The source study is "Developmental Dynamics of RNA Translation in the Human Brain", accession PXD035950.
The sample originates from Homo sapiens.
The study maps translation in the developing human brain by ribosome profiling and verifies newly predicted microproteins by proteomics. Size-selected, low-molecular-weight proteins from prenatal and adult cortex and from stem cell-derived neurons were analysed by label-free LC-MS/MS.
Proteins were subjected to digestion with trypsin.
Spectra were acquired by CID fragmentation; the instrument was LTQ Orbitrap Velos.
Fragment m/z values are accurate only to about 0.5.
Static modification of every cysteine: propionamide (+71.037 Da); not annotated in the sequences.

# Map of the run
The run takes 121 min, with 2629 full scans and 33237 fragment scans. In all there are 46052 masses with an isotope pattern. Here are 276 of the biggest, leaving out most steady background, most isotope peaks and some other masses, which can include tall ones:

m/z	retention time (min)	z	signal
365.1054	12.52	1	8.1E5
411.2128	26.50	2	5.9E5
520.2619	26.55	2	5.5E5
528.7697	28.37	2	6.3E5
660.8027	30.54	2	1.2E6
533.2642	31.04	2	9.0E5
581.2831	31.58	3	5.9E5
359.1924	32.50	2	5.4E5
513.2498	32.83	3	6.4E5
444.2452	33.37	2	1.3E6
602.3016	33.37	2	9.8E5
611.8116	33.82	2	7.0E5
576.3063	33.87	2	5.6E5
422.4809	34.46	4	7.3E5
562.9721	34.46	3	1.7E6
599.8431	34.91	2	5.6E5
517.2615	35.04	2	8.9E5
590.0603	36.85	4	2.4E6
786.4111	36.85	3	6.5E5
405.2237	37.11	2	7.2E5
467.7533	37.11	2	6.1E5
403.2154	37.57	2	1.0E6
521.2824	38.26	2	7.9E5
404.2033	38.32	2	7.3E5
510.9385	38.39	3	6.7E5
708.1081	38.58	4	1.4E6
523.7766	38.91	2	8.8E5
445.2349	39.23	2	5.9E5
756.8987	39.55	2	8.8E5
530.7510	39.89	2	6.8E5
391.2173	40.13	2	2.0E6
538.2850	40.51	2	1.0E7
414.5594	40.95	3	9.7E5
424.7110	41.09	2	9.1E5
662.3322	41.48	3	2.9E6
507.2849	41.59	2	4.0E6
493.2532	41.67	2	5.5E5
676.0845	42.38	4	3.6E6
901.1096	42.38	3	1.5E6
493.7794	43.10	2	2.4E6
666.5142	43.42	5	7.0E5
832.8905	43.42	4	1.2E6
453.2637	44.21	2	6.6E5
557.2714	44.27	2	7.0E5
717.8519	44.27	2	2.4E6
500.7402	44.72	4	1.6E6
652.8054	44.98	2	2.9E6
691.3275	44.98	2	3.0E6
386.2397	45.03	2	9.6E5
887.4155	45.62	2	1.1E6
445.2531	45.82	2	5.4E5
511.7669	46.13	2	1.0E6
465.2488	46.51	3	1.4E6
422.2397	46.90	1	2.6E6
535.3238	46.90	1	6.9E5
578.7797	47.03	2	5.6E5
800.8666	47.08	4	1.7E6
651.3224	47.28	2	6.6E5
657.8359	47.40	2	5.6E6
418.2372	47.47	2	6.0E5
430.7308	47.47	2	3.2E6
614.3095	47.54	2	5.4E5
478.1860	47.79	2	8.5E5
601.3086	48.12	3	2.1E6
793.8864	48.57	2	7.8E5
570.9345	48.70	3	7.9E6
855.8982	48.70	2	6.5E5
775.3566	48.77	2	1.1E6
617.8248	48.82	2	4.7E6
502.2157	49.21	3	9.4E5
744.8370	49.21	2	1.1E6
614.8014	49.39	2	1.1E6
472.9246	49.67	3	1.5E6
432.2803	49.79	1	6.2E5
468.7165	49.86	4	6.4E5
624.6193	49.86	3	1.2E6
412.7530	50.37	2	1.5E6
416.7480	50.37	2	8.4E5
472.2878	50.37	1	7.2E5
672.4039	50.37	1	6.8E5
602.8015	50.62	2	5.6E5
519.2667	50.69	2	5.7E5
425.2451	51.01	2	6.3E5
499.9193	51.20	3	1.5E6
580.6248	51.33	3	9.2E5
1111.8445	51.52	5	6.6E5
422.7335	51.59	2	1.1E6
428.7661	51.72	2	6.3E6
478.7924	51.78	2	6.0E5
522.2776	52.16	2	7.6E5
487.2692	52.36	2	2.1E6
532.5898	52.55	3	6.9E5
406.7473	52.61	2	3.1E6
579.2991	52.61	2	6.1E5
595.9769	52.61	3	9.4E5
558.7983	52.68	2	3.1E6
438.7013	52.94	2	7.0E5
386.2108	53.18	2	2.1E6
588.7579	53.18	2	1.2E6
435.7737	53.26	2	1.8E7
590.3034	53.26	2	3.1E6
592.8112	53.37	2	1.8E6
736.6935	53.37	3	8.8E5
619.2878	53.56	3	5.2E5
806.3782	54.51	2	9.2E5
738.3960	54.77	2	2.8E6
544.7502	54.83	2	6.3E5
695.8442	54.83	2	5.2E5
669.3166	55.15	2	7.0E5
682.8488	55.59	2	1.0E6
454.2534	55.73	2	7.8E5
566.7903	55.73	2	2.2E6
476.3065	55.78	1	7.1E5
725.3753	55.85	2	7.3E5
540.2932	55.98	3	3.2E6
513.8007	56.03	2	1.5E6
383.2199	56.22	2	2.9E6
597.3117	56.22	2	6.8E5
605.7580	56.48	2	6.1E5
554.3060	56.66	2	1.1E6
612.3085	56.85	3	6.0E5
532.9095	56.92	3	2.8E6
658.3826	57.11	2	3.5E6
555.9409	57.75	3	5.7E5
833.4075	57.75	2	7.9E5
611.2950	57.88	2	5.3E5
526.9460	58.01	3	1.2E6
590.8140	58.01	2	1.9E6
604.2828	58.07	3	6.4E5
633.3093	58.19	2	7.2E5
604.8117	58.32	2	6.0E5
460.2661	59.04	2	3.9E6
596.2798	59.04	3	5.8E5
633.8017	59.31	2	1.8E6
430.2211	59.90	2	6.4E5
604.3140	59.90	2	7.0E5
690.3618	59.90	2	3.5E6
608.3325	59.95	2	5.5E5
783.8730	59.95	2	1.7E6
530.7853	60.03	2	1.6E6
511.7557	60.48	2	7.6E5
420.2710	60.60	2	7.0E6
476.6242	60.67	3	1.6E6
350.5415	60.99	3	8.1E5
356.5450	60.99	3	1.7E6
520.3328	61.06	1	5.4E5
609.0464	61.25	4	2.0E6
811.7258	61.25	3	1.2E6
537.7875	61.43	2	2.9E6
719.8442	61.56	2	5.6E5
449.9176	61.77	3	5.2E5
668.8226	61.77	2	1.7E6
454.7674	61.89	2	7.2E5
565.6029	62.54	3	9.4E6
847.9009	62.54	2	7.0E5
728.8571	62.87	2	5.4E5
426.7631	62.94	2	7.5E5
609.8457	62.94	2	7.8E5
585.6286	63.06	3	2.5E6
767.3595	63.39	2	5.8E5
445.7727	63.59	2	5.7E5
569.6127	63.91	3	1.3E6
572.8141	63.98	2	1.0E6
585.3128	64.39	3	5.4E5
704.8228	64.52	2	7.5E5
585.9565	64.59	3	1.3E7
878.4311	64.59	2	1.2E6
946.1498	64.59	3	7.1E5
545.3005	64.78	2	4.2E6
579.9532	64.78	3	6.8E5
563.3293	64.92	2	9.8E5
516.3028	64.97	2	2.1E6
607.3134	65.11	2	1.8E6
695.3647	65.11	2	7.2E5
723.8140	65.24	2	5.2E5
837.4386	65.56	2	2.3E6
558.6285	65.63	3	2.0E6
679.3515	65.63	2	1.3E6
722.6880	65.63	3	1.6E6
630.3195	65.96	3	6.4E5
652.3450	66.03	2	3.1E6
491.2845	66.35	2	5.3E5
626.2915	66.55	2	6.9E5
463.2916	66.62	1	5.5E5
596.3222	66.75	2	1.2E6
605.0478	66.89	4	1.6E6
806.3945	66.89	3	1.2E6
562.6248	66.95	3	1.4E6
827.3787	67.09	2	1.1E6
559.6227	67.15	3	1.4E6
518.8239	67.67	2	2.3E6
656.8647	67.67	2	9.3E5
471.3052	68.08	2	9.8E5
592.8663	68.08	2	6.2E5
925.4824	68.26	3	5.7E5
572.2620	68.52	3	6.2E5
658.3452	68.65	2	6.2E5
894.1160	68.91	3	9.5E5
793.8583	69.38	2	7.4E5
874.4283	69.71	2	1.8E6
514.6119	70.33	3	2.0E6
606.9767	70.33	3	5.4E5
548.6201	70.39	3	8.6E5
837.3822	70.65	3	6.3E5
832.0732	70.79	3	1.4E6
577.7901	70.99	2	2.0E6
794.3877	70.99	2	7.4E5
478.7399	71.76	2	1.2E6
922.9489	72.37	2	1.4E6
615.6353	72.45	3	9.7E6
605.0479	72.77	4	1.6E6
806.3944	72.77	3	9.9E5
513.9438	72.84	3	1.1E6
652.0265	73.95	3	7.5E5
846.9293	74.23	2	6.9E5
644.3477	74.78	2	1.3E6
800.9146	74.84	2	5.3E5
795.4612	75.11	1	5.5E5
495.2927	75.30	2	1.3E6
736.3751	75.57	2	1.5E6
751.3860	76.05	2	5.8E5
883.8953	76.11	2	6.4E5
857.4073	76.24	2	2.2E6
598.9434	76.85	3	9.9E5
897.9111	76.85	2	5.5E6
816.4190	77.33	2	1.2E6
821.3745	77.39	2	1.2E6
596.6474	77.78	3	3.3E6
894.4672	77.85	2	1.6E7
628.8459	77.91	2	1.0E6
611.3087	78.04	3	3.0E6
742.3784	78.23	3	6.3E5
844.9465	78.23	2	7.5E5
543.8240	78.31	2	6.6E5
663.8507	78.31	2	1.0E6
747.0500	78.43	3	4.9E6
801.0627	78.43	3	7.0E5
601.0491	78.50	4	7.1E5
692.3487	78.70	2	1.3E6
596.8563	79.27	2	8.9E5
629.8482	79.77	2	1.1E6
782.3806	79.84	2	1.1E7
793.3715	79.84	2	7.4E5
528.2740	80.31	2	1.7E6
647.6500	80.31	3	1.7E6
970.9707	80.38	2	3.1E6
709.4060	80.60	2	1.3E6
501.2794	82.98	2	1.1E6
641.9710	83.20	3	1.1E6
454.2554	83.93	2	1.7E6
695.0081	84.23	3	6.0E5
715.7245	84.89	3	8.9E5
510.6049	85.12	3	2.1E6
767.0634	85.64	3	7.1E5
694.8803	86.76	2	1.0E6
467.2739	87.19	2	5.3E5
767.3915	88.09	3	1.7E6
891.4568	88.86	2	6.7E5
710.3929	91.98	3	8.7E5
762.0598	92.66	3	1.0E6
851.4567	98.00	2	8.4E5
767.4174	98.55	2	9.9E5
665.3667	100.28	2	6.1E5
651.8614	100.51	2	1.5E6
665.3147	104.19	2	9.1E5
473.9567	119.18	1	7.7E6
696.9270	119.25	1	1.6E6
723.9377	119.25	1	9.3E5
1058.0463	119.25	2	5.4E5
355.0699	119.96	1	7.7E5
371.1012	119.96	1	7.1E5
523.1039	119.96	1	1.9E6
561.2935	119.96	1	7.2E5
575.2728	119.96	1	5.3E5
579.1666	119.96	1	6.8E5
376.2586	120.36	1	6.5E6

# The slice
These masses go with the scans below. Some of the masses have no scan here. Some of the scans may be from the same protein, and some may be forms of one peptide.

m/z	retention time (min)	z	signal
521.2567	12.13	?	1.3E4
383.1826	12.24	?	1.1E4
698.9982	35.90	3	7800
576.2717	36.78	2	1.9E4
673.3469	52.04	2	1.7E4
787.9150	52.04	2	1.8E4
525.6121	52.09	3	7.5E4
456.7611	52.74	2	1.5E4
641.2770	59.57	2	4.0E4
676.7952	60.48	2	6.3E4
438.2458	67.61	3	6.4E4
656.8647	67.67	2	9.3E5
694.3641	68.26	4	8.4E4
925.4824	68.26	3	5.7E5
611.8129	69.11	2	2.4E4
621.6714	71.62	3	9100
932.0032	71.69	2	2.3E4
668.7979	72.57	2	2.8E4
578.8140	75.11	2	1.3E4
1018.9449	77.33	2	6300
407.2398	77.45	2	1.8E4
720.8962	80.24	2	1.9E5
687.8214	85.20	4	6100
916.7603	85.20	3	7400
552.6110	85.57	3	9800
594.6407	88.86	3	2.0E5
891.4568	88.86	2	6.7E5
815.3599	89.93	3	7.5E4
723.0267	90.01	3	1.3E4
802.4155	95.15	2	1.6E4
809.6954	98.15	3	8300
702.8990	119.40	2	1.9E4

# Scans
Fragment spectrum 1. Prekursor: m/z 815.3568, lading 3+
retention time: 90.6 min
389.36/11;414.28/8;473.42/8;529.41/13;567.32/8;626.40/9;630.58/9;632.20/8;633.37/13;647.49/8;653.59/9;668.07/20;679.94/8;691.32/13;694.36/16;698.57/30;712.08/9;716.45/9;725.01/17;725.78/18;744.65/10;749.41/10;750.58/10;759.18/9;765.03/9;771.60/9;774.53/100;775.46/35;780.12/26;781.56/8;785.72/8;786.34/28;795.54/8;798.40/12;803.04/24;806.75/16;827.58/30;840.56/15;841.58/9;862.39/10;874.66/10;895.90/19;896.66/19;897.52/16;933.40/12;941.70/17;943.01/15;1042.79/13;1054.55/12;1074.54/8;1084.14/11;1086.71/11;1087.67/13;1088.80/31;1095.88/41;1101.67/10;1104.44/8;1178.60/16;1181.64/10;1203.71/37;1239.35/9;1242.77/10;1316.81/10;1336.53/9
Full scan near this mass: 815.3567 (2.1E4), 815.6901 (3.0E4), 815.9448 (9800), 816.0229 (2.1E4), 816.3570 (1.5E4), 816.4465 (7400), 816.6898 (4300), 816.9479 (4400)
Matches:
1. VYINYYDM(ox)NAANVGWN(deam)NSTFA, very weak
2. VYINYYDM(ox)NAANVGWNN(deam)STFA, very weak
From: Macrophage migration inhibitory factor (MIF, P14174), if the peptide is right
Identified fragments (best match):
473.42,b4-NH3
632.20,b10++
668.07,b11++
725.01,b12++
774.53,b13++
798.40,b6-H2O
803.04,b14++
895.90,b15++
1095.88,b19-H2O++
1104.44,b19++
1181.64,y11

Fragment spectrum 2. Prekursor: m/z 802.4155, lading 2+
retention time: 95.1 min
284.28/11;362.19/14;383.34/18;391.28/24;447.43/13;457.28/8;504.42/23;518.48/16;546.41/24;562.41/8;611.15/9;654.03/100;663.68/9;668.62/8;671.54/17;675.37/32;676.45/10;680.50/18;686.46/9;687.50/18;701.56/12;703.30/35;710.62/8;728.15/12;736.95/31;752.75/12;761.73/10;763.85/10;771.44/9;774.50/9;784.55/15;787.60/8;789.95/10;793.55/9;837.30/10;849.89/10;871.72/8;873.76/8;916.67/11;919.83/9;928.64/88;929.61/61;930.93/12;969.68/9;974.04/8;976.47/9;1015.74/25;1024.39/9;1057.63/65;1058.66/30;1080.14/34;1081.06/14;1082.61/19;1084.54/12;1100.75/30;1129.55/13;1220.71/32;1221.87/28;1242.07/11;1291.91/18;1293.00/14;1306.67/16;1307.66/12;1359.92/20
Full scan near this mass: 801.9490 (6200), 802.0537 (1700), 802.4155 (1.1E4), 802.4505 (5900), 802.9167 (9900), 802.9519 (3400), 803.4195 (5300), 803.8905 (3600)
Matches:
1. YVQLPADEVDTQLL, weak
From: U6 snRNA-associated Sm-like protein LSm2 (LSM2, Q9Y333), if the peptide is right
Identified fragments:
391.28,b3
504.42,b4
671.54,y6-NH3
787.60,b7
793.55,parent-H2O++
916.67,b8
1015.74,b9
1082.61,y10-H2O
1100.75,y10
1359.92,b12

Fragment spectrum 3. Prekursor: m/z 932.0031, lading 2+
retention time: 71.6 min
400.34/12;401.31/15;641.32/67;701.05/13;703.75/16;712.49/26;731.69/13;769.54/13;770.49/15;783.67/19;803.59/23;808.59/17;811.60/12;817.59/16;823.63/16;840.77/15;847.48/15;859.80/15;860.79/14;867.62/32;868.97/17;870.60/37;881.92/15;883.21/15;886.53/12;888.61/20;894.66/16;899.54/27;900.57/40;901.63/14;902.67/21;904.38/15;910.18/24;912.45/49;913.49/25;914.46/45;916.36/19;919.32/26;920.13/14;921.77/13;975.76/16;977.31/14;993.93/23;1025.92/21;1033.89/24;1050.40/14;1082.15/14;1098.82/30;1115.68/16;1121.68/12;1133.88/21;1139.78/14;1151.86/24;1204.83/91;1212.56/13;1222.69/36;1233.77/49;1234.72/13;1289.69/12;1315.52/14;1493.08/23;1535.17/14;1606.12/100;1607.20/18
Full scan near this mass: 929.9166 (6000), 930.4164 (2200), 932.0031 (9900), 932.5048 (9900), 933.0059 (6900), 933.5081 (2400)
Matches:
1. LASVPAGGAVAVSAAPGSAAPAA, very strong
From: Large ribosomal subunit protein P2 (RPLP2, P05387)
Identified fragments:
400.34,y5
641.32,y8
712.49,y9
783.67,y10
823.63,b10
870.60,y11
894.66,b11
975.76,b12-H2O
993.93,b12
1121.68,y14-H2O
1133.88,b14-H2O
1139.78,y14
1151.86,b14
1204.83,b15-H2O
1222.69,b15
1493.08,y19
1535.17,b19
1606.12,b20
1607.20,b20 iso1

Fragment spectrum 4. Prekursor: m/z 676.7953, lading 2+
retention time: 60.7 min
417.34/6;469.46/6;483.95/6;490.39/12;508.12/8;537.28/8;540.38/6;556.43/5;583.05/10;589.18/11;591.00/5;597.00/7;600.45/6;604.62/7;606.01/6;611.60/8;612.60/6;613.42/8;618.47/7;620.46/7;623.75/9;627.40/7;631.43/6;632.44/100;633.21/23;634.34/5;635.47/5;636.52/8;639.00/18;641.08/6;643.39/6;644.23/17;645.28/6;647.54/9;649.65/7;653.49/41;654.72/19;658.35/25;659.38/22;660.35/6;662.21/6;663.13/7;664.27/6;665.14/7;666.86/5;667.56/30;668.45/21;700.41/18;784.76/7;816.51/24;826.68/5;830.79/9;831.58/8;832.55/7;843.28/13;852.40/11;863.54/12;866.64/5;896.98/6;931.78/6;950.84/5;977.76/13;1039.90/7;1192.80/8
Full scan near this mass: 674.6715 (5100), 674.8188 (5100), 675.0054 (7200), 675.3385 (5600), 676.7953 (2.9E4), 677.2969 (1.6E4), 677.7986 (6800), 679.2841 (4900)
Matches:
1. VYINYYDM(ox)NAA, very strong
From: Macrophage migration inhibitory factor (MIF, P14174)
Identified fragments:
490.39,b4
537.28,y5
635.47,b5-H2O
636.52,b5-NH3
653.49,b5
667.56,parent-H2O++
700.41,y6
816.51,b6
863.54,y7

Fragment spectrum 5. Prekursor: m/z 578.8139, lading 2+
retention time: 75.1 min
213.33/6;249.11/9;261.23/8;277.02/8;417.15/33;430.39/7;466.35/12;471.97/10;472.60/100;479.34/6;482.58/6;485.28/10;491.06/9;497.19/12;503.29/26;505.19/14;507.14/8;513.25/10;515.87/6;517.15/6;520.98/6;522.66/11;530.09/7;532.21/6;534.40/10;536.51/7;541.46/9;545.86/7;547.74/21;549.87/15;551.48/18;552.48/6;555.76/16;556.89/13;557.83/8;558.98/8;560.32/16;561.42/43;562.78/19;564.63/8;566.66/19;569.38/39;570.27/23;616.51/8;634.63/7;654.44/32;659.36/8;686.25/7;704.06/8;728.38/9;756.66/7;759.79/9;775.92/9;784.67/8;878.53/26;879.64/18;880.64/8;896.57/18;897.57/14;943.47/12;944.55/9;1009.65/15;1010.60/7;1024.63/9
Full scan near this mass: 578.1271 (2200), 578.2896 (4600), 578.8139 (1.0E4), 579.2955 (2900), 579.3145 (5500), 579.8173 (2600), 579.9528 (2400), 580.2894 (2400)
Matches:
1. LADIQIEQLN, very weak
From: Prefoldin subunit 1 (PFDN1, O60925), if the peptide is right
Identified fragments:
485.28,y4-H2O
503.29,y4
541.46,b5
569.38,parent-H2O++
616.51,y5
654.44,b6
1024.63,b9

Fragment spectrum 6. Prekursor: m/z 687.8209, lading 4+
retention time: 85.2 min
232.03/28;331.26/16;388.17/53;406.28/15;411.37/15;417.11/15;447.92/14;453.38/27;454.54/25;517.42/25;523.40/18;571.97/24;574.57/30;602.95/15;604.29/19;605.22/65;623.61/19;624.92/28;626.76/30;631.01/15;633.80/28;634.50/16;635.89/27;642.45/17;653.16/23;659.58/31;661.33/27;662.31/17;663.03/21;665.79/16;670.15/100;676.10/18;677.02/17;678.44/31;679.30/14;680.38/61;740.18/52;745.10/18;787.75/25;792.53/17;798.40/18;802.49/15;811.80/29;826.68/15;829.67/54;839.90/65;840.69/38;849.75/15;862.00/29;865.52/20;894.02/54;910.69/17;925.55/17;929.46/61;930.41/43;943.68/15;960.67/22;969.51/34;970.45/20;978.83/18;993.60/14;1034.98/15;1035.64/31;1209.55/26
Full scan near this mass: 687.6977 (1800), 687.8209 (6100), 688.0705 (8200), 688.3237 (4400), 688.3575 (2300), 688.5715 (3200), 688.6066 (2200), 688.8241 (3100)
Matches:
1. HAHLTDTEIM(ox)TLVDETNMYEGVGR, very strong
From: Prefoldin subunit 1 (PFDN1, O60925)
Identified fragments:
232.03,y2
331.26,y3
388.17,y4
406.28,y7++
453.38,b8++
517.42,y5
633.80,b11++
635.89,y11++
680.38,y6
740.18,b13++
792.53,y14++
839.90,b22+++
862.00,b15++
925.55,y8
960.67,b17-H2O++
969.51,b17++
1034.98,b18++
1209.55,b21++

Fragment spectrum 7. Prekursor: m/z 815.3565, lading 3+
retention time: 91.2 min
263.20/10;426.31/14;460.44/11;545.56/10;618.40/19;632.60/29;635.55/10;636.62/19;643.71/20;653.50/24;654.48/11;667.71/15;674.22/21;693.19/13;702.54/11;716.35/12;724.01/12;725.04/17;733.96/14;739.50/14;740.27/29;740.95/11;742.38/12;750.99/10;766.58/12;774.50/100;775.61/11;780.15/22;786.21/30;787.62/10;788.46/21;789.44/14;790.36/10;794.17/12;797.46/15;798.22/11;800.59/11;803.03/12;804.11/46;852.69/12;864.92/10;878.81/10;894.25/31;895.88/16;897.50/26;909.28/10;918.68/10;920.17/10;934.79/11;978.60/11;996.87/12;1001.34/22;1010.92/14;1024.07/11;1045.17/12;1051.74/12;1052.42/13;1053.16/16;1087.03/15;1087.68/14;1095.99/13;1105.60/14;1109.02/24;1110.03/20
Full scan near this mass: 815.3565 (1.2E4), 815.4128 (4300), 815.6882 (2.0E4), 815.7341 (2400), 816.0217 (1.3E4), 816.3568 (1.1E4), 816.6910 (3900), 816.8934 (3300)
Matches:
1. VYINYYDM(ox)NAANVGWNN(deam)STFA, weak
2. VYINYYDM(ox)NAANVGWN(deam)NSTFA, weak
From: Macrophage migration inhibitory factor (MIF, P14174), if the peptide is right
Identified fragments (best match):
263.20,b2
632.60,b10++
653.50,b5
725.04,b12++
774.50,b13++
803.03,b14++
897.50,y8

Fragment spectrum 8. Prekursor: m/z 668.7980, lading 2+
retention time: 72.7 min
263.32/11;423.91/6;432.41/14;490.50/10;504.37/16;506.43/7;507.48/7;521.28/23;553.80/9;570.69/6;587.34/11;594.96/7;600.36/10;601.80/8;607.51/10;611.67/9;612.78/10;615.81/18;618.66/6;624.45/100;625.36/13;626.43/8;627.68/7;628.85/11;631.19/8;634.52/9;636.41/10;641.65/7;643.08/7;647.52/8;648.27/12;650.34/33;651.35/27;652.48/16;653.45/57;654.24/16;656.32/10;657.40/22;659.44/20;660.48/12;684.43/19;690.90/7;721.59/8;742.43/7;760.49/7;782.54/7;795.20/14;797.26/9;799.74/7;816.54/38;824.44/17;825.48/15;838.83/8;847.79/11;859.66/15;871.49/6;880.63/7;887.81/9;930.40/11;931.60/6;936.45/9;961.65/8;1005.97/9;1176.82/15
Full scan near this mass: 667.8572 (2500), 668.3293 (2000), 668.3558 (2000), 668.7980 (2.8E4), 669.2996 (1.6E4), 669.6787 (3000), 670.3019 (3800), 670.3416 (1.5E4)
Against scan 4, the neutral mass is about 15.99 Da lighter. Shared peaks include that scan's b4, b5 and b6. Moved by the same mass: that scan's y5 to 521.28, y6 to 684.43.
Matches:
1. VYINYYDMNAA, very strong
From: Macrophage migration inhibitory factor (MIF, P14174)
Identified fragments:
263.32,b2
490.50,b4
504.37,y5-NH3
521.28,y5
636.41,b5-NH3
653.45,b5
684.43,y6
816.54,b6
931.60,b7
961.65,y8

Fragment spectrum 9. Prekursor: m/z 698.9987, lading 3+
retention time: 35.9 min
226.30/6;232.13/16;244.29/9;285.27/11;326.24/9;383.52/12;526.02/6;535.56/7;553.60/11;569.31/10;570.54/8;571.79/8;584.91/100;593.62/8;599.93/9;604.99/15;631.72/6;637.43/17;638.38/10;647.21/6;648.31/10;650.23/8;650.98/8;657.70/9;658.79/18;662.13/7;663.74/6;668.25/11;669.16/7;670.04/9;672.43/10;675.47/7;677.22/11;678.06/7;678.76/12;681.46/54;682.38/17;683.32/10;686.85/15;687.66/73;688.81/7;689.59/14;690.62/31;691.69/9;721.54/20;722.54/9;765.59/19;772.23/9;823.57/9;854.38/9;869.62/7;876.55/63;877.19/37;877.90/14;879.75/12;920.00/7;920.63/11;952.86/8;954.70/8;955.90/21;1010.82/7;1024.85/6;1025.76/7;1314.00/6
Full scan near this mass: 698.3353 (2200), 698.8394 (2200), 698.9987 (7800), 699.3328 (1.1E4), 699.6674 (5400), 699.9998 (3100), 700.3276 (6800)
Matches:
1. QGASPNVQDTSGTSPVHDAAR, very strong
From: Cyclin-dependent kinase 4 inhibitor D (CDKN2D, P55273)
Identified fragments:
285.27,y5++
326.24,b4-H2O
383.52,y7++
569.31,y5
571.79,b12++
584.91,y17+++
599.93,y12++
637.43,y19+++ or b7-NH3
648.31,y13-H2O++
657.70,y13++
668.25,y6
721.54,y14++
765.59,y7
823.57,b17-H2O++
876.55,y17++
920.00,y18++
955.90,y19++

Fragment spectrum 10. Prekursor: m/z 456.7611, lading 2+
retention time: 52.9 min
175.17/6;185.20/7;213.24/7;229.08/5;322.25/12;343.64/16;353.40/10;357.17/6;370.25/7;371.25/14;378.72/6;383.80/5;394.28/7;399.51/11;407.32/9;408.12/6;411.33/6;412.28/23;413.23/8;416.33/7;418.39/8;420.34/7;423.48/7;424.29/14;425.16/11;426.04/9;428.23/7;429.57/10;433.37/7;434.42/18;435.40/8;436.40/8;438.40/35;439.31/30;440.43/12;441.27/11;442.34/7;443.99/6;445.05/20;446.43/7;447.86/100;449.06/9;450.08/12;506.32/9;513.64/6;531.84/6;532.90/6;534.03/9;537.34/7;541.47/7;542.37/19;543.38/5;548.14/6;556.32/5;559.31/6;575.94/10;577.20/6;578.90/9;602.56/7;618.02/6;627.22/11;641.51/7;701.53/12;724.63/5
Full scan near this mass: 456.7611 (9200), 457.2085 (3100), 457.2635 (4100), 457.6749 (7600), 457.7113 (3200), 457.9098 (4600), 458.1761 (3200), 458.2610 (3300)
Matches:
1. LASVPAGGAVA, very strong
From: Large ribosomal subunit protein P2 (RPLP2, P05387)
Identified fragments:
185.20,b2
371.25,b4
445.05,y6
447.86,parent-H2O++
542.37,y7
543.38,y7 iso1
641.51,y8

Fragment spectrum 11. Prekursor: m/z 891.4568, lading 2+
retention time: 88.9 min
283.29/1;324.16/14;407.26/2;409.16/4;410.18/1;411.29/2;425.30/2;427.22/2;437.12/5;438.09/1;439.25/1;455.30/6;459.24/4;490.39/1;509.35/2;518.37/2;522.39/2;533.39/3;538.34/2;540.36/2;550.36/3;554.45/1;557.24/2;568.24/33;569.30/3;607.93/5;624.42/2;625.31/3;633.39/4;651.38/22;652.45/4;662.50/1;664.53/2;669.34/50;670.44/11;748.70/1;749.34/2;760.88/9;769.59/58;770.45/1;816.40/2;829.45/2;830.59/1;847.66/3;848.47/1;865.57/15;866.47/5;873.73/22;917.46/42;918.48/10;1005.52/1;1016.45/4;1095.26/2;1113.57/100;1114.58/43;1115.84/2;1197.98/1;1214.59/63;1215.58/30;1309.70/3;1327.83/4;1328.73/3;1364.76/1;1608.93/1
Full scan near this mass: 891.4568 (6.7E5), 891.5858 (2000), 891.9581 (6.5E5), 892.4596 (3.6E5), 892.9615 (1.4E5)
Matches:
1. EDPLLTPVPASENPFR, very strong
From: Guanine nucleotide-binding protein G(I)/G(S)/G(O) subunit gamma-2 (GNG2, P59768)
Identified fragments:
324.16,b3-H2O
427.22,a4
437.12,b4-H2O
438.09,b4-H2O iso1
455.30,b4
459.24,y8++
533.39,y4
540.36,a5
550.36,b5-H2O
568.24,b5
569.30,b5 iso1
607.93,y11++
651.38,b6-H2O
652.45,b6-H2O iso1
669.34,b6
670.44,b6 iso1
749.34,y6
760.88,y14-H2O++ or y14-NH3++
769.59,y14++
847.66,b8-H2O
848.47,b8-H2O iso1
865.57,b8
866.47,b8 iso1
917.46,y8
918.48,y8 iso1
1016.45,y9
1113.57,y10
1114.58,y10 iso1
1214.59,y11
1215.58,y11 iso1
1309.70,y12-H2O
1327.83,y12
1328.73,y12 iso1

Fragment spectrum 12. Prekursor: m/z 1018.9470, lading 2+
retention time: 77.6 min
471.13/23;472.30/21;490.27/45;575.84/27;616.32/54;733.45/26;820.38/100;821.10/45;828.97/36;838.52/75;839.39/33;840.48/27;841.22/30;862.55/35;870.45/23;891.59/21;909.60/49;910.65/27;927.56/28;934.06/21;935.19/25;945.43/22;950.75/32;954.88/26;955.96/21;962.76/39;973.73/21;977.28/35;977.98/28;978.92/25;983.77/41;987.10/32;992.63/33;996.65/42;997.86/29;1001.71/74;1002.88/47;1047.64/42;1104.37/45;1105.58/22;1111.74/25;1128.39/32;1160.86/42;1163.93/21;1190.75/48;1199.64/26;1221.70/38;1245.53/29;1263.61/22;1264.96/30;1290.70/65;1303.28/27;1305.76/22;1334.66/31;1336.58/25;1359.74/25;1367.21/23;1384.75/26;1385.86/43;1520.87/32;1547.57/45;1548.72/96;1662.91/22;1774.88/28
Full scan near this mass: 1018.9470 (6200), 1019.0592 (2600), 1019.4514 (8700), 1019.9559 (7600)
Matches:
1. VYINYYDM(ox)NAANVGWNN, very weak
From: Macrophage migration inhibitory factor (MIF, P14174), if the peptide is right
Identified fragments:
490.27,y4 or b4
1221.70,y11
1245.53,b10-H2O
1263.61,b10
1334.66,b11
1384.75,y12
1547.57,y13
1774.88,y15

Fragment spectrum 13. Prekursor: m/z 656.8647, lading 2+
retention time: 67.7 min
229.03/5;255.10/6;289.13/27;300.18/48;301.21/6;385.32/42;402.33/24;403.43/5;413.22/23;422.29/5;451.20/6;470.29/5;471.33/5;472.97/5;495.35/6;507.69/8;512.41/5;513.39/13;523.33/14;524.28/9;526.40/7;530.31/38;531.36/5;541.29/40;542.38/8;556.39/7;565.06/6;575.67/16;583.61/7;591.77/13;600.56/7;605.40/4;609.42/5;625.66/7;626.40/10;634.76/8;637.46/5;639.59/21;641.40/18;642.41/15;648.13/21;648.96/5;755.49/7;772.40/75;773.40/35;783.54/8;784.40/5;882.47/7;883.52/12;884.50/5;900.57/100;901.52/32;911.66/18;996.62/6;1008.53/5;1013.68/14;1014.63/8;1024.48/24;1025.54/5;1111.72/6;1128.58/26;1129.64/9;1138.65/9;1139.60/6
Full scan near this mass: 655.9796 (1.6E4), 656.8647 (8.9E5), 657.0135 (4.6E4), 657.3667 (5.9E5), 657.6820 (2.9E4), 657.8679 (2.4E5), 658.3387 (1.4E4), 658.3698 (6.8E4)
Matches:
1. LADIQIEQLNR, very strong
From: Prefoldin subunit 1 (PFDN1, O60925)
Identified fragments:
289.13,y2
300.18,b3
402.33,y3
403.43,y3 iso1
413.22,b4
523.33,b5-H2O
530.31,y4
531.36,y4 iso1
541.29,b5
542.38,b5 iso1
626.40,a6
637.46,b6-NH3
641.40,y5-H2O
648.13,parent-H2O++
772.40,y6
773.40,y6 iso1
783.54,b7
784.40,b7 iso1
882.47,y7-H2O
883.52,a8 or y7-NH3
900.57,y7
901.52,y7 iso1
1013.68,y8
1014.63,y8 iso1
1024.48,b9
1025.54,b9 iso1
1128.58,y9
1129.64,y9 iso1
1138.65,b10
1139.60,b10 iso1

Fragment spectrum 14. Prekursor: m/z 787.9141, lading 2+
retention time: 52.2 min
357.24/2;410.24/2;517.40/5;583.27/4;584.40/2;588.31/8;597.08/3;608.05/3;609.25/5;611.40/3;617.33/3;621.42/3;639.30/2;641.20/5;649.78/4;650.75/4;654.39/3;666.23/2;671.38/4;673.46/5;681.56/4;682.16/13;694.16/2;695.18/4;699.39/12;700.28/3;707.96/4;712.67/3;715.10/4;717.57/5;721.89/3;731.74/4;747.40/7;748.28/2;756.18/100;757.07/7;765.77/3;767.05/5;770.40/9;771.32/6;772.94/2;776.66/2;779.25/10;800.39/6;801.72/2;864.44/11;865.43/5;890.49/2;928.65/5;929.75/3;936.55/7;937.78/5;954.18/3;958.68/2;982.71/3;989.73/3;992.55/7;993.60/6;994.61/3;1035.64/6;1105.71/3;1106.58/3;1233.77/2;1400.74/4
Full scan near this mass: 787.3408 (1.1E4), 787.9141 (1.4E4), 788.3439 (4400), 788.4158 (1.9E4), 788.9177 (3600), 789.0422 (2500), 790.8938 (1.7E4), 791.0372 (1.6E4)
Matches:
1. LVEQLKM(ox)EANIDR, very strong
From: Guanine nucleotide-binding protein G(I)/G(S)/G(O) subunit gamma-2 (GNG2, P59768)
Identified fragments:
517.40,y4
588.31,y5
617.33,y10++
682.16,y11++
699.39,y6-H2O
700.28,y6-H2O iso1
779.25,parent-H2O++
864.44,y7
865.43,y7 iso1
992.55,y8
1105.71,y9
1233.77,y10
1400.74,b12

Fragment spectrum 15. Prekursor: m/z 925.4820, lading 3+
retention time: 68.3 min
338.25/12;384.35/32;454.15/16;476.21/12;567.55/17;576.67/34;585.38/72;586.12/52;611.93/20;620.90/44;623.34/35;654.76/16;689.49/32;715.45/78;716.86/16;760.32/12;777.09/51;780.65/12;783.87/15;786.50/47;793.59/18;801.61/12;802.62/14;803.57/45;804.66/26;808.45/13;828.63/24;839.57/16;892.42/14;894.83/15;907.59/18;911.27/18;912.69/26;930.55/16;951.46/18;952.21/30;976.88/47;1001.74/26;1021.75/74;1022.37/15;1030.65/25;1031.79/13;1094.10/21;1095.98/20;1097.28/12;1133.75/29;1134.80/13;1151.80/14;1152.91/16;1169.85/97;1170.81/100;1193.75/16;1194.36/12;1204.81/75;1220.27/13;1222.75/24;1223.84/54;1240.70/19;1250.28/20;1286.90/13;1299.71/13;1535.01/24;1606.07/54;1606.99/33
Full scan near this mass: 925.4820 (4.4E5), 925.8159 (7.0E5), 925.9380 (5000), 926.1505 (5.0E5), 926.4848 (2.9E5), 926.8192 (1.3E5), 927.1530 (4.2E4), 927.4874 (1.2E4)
Against scan 3, the neutral mass is about 911.43 Da heavier. The peaks in common include that scan's b11, b14, b19 and b20.
Matches:
1. LASVPAGGAVAVSAAPGSAAPAAGSAPAAAEEK, strong
From: Large ribosomal subunit protein P2 (RPLP2, P05387)
Identified fragments:
476.21,y4
576.67,b14++
585.38,y13++
620.90,y14++
715.45,y7
777.09,y18++
786.50,y8
803.57,b20++
894.83,b11
912.69,y10-H2O
930.55,y10
976.88,y23++
1001.74,y11
1021.75,b26-H2O++
1030.65,b26++
1133.75,b14-H2O
1134.80,b14-H2O iso1
1151.80,b14
1169.85,y13
1193.75,y29-H2O++
1204.81,b15-H2O
1222.75,b15 or y14-H2O
1240.70,y14
1250.28,b31++
1286.90,y31-H2O++
1535.01,b19
1606.07,b20
1606.99,b20 iso1

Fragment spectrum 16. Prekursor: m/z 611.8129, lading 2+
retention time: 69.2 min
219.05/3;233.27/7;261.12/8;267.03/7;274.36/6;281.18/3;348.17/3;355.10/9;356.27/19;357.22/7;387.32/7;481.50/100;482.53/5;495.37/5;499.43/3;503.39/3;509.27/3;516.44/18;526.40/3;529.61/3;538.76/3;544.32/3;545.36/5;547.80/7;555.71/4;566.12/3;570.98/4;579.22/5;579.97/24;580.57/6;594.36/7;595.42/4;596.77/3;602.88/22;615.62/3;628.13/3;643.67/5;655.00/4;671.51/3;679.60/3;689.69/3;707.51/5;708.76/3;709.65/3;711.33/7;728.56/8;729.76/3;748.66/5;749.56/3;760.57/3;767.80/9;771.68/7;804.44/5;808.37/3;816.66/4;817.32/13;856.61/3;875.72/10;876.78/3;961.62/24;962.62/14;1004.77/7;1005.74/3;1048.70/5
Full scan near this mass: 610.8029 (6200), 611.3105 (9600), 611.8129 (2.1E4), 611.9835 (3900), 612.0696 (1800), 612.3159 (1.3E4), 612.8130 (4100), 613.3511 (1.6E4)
Matches:
1. M(ox)AEM(ox)LVELVR, very strong
From: MORF4 family-associated protein 1 (MRFAP1, Q9Y605)
Identified fragments:
274.36,y2
348.17,b3
387.32,y3
495.37,b4
499.43,y4-NH3
516.44,y4
602.88,parent-H2O++
615.62,y5
707.51,b6
728.56,y6
875.72,y7
876.78,y7 iso1
1004.77,y8
1005.74,y8 iso1
1048.70,b9

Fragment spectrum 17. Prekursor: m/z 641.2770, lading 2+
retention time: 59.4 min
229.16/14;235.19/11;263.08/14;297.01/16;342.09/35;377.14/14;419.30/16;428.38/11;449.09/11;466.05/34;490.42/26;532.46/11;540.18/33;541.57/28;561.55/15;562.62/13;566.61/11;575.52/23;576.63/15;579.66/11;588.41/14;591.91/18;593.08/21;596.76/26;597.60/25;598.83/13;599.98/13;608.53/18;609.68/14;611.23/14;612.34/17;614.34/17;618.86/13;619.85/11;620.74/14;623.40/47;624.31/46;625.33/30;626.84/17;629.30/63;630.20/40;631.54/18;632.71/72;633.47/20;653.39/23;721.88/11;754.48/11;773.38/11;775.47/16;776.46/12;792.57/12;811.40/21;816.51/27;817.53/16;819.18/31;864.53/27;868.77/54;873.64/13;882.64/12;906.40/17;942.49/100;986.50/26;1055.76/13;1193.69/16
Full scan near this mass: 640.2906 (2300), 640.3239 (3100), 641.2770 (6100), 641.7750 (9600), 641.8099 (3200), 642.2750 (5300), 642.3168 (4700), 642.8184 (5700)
Relative to scan 4, this peptide measures about 71.04 Da lighter. Recurring here: that scan's b4, b5 and b6. Moved by the same mass: that scan's y5 to 466.05 (y4 here), y6 to 629.30 (y5 here).
Matches:
1. VYINYYDM(ox)NA, very strong
From: Macrophage migration inhibitory factor (MIF, P14174)
Identified fragments:
235.19,a2
263.08,b2
466.05,y4
490.42,b4
611.23,y5-H2O
629.30,y5
632.71,parent-H2O++
653.39,b5
816.51,b6
817.53,b6 iso1
906.40,y7

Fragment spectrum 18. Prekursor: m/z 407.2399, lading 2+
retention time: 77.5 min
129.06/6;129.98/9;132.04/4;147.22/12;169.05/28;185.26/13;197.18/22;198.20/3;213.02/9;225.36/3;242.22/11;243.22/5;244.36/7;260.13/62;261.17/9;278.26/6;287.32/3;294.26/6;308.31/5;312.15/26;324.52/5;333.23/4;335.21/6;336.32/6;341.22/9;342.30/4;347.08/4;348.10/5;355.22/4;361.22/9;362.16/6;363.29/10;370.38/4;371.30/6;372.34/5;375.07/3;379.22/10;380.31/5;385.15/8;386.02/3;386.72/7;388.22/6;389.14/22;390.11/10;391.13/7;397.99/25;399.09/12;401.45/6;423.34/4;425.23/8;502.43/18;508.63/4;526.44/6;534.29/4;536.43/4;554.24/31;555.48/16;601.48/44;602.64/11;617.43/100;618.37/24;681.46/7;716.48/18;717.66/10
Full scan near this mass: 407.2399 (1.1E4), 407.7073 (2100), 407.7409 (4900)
Matches:
1. PVDLELK, very strong
From: Prefoldin subunit 1 (PFDN1, O60925)
Identified fragments:
147.22,y1
169.05,a2
197.18,b2
242.22,y2-H2O
260.13,y2
294.26,b3-H2O
312.15,b3
371.30,y3-H2O
389.14,y3
425.23,b4
502.43,y4
536.43,b5-H2O
554.24,b5
617.43,y5
618.37,y5 iso1
716.48,y6
717.66,y6 iso1

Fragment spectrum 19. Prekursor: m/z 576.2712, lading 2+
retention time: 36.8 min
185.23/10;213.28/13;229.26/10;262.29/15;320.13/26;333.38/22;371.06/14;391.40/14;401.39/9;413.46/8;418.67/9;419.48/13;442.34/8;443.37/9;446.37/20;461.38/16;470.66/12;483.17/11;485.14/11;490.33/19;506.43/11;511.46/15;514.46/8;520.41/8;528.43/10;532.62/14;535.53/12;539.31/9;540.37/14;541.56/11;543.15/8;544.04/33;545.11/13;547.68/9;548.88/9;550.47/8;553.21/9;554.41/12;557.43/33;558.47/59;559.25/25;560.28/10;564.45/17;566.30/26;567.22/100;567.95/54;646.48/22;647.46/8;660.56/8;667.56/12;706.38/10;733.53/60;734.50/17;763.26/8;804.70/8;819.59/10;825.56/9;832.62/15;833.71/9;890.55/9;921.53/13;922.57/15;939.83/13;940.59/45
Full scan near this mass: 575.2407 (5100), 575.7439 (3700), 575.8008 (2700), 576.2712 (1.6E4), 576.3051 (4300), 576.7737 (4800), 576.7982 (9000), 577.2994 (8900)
Matches:
1. GDM(ox)VSAEIASR, very strong
From: Proline-rich transmembrane protein 1 (PRRT1, Q99946)
Identified fragments:
262.29,y2
320.13,b3
333.38,y3
446.37,y4
490.33,y9++
506.43,b5
567.22,parent-H2O++
646.48,y6
647.46,y6 iso1
706.38,b7
733.53,y7
734.50,y7 iso1
819.59,b8
832.62,y8
833.71,y8 iso1
890.55,b9

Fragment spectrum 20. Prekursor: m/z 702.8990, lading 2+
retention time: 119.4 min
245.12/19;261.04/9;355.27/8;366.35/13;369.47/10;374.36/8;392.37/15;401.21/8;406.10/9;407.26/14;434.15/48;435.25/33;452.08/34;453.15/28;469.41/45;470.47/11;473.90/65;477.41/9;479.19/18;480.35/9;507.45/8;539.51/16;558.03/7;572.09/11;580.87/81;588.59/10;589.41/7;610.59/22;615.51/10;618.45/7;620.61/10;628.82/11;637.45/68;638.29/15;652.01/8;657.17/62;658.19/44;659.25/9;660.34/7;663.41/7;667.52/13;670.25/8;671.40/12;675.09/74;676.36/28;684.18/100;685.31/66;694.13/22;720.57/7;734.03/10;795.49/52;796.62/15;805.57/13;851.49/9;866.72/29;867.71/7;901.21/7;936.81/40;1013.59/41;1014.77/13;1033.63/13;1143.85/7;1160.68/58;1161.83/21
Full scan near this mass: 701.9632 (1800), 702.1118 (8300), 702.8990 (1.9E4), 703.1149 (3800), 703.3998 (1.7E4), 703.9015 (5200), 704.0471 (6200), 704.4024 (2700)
Matches:
1. LQLNPTQAFFLL, very strong
From: Microtubule-associated protein 1 light chain 3 alpha (MAP1LC3A, Q9H492)
Identified fragments:
245.12,y2
355.27,b3
374.36,y3-H2O
392.37,y3
469.41,b4
470.47,b4 iso1
539.51,y4
610.59,y5
667.52,b6
694.13,parent-H2O++
720.57,y6-H2O
795.49,b7
796.62,b7 iso1
866.72,b8
867.71,b8 iso1
936.81,y8
1013.59,b9
1014.77,b9 iso1
1033.63,y9-NH3
1143.85,b10-NH3
1160.68,b10
1161.83,b10 iso1

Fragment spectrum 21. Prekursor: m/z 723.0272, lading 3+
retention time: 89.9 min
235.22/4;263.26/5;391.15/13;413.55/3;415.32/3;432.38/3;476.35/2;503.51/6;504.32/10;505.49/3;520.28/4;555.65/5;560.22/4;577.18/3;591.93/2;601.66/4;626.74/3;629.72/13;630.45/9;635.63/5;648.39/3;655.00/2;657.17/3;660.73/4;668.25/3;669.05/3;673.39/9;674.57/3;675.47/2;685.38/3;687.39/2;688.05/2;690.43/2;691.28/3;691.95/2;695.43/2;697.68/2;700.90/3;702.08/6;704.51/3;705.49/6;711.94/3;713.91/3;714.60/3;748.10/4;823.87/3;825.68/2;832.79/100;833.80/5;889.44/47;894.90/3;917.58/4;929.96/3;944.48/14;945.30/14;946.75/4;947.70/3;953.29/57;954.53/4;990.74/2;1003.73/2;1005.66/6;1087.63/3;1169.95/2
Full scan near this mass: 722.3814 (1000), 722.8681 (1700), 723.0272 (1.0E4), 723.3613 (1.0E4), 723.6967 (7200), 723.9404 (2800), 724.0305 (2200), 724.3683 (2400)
Matches:
1. YVQLPADEVDTQLLQDAAR with a sodium ion in place of a proton (+21.982 Da) (unlocalised), strong
From: U6 snRNA-associated Sm-like protein LSm2 (LSM2, Q9Y333)
Identified fragments:
235.22,a2
263.26,b2
391.15,b3
432.38,y4
504.32,b4
505.49,b4 iso1
560.22,y5
673.39,y6
674.57,y6 iso1
832.79,y15++
953.29,y17++

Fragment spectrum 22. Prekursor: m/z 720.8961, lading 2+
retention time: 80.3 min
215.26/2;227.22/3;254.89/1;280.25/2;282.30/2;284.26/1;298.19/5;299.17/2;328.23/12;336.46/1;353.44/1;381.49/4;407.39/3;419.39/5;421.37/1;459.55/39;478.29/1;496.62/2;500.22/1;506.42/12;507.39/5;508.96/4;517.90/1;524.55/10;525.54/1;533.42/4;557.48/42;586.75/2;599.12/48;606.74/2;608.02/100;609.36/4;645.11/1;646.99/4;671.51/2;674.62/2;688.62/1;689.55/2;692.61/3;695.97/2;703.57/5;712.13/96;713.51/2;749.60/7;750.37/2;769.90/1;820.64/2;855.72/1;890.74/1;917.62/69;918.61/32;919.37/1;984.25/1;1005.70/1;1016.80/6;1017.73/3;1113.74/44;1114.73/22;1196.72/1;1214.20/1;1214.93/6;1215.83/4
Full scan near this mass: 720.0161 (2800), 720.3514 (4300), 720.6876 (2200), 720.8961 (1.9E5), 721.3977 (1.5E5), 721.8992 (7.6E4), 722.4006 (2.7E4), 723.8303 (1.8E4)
Relative to scan 11, this peptide measures about 341.12 Da lighter. Shared peaks include scan 11's y4, y6, y8, y8++, y9, y10, y11 and y11++. Moved by the same mass: scan 11's b5 to 227.22 (b2 here), b6 to 328.23 (b3 here), b8 to 524.55 (b5 here).
Matches:
1. LLTPVPASENPFR, very strong
From: Guanine nucleotide-binding protein G(I)/G(S)/G(O) subunit gamma-2 (GNG2, P59768)
Identified fragments:
227.22,b2
328.23,b3
407.39,b4-H2O
419.39,y3
459.55,y8++
506.42,b5-H2O
507.39,b5-H2O iso1
508.96,y9++
524.55,b5
525.54,b5 iso1
533.42,y4
557.48,y10++
599.12,y11-H2O++
608.02,y11++
692.61,b7
712.13,parent-H2O++
749.60,y6
917.62,y8
918.61,y8 iso1
1016.80,y9
1017.73,y9 iso1
1113.74,y10
1114.73,y10 iso1
1214.93,y11
1215.83,y11 iso1

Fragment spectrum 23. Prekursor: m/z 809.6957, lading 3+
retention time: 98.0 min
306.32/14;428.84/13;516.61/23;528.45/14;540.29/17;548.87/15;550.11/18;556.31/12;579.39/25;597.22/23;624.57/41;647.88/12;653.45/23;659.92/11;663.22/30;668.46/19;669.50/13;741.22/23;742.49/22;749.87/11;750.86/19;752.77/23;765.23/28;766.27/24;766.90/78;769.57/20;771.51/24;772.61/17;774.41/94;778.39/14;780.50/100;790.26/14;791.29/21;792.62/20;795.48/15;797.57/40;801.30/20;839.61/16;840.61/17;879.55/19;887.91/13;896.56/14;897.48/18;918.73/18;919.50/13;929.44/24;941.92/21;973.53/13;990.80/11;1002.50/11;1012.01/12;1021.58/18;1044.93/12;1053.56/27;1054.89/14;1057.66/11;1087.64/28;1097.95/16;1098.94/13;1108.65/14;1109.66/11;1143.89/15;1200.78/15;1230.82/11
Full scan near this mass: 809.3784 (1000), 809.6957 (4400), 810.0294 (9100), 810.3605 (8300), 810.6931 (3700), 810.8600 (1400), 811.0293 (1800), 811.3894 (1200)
Matches:
1. VYINYYDMNAANVGWNNSTFA, weak
From: Macrophage migration inhibitory factor (MIF, P14174), if the peptide is right
Identified fragments:
624.57,b10++
653.45,b5 or y6
659.92,b11++
887.91,b15++
896.56,y8

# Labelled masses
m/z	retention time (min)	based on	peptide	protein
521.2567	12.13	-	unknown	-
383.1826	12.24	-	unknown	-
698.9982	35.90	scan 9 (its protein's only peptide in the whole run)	QGASPNVQDTSGTSPVHDAAR	CDKN2D (rests on one peptide)
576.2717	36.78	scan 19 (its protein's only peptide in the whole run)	GDM(ox)VSAEIASR	PRRT1 (rests on one peptide)
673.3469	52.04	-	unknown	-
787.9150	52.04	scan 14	LVEQLKM(ox)EANIDR	GNG2
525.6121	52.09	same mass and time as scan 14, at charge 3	LVEQLKM(ox)EANIDR	GNG2
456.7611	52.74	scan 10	LASVPAGGAVA	RPLP2
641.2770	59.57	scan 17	VYINYYDM(ox)NA	MIF
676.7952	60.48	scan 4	VYINYYDM(ox)NAA	MIF
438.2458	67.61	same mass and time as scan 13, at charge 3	LADIQIEQLNR	PFDN1
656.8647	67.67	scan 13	LADIQIEQLNR	PFDN1
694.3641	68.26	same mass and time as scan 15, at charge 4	LASVPAGGAVAVSAAPGSAAPAAGSAPAAAEEK	RPLP2
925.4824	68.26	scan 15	LASVPAGGAVAVSAAPGSAAPAAGSAPAAAEEK	RPLP2
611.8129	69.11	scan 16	M(ox)AEM(ox)LVELVR	MRFAP1
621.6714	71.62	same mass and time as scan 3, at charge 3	LASVPAGGAVAVSAAPGSAAPAA	RPLP2
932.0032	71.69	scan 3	LASVPAGGAVAVSAAPGSAAPAA	RPLP2
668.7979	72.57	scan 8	VYINYYDMNAA	MIF
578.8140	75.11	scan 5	LADIQIEQLN (only a guess)	PFDN1, if the peptide is right
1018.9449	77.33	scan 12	VYINYYDM(ox)NAANVGWNN (only a guess)	MIF, if the peptide is right
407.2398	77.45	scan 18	PVDLELK	PFDN1
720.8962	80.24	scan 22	LLTPVPASENPFR	GNG2
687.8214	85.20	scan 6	HAHLTDTEIM(ox)TLVDETNMYEGVGR	PFDN1
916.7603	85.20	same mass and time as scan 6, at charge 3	HAHLTDTEIM(ox)TLVDETNMYEGVGR	PFDN1
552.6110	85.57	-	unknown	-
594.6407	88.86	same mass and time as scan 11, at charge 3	EDPLLTPVPASENPFR	GNG2
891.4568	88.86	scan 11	EDPLLTPVPASENPFR	GNG2
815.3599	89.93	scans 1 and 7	VYINYYDM(ox)NAANVGWNN(deam)STFA (only a guess)	MIF, if the peptide is right
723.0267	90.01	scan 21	YVQLPADEVDTQLLQDAAR and a sodium ion in place of a proton (+21.982 Da), position not fixed by the fragments	LSM2
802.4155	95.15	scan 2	YVQLPADEVDTQLL (uncertain)	LSM2, if the peptide is right
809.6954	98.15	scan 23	VYINYYDMNAANVGWNNSTFA (uncertain)	MIF, if the peptide is right
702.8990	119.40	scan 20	LQLNPTQAFFLL	MAP1LC3A

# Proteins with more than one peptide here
- Scans 3, 10 and 15: 3 peptides of Large ribosomal subunit protein P2 (RPLP2, P05387). These scans cover residues 62-94 of its 115 residues.
- Scans 4, 8 and 17: 2 peptides of Macrophage migration inhibitory factor (MIF, P14174). These scans cover residues 95-105 of its 115 residues. Scans 1, 7, 12 and 23 may belong here too.
- Scans 6, 13 and 18: 3 peptides of Prefoldin subunit 1 (PFDN1, O60925). These scans cover residues 4-10, 29-39 and 43-66 of its 122 residues. Scan 5 may belong here too.
- Scans 11, 14 and 22: 3 peptides of Guanine nucleotide-binding protein G(I)/G(S)/G(O) subunit gamma-2 (GNG2, P59768). These scans cover residues 15-27 and 47-62 of its 71 residues.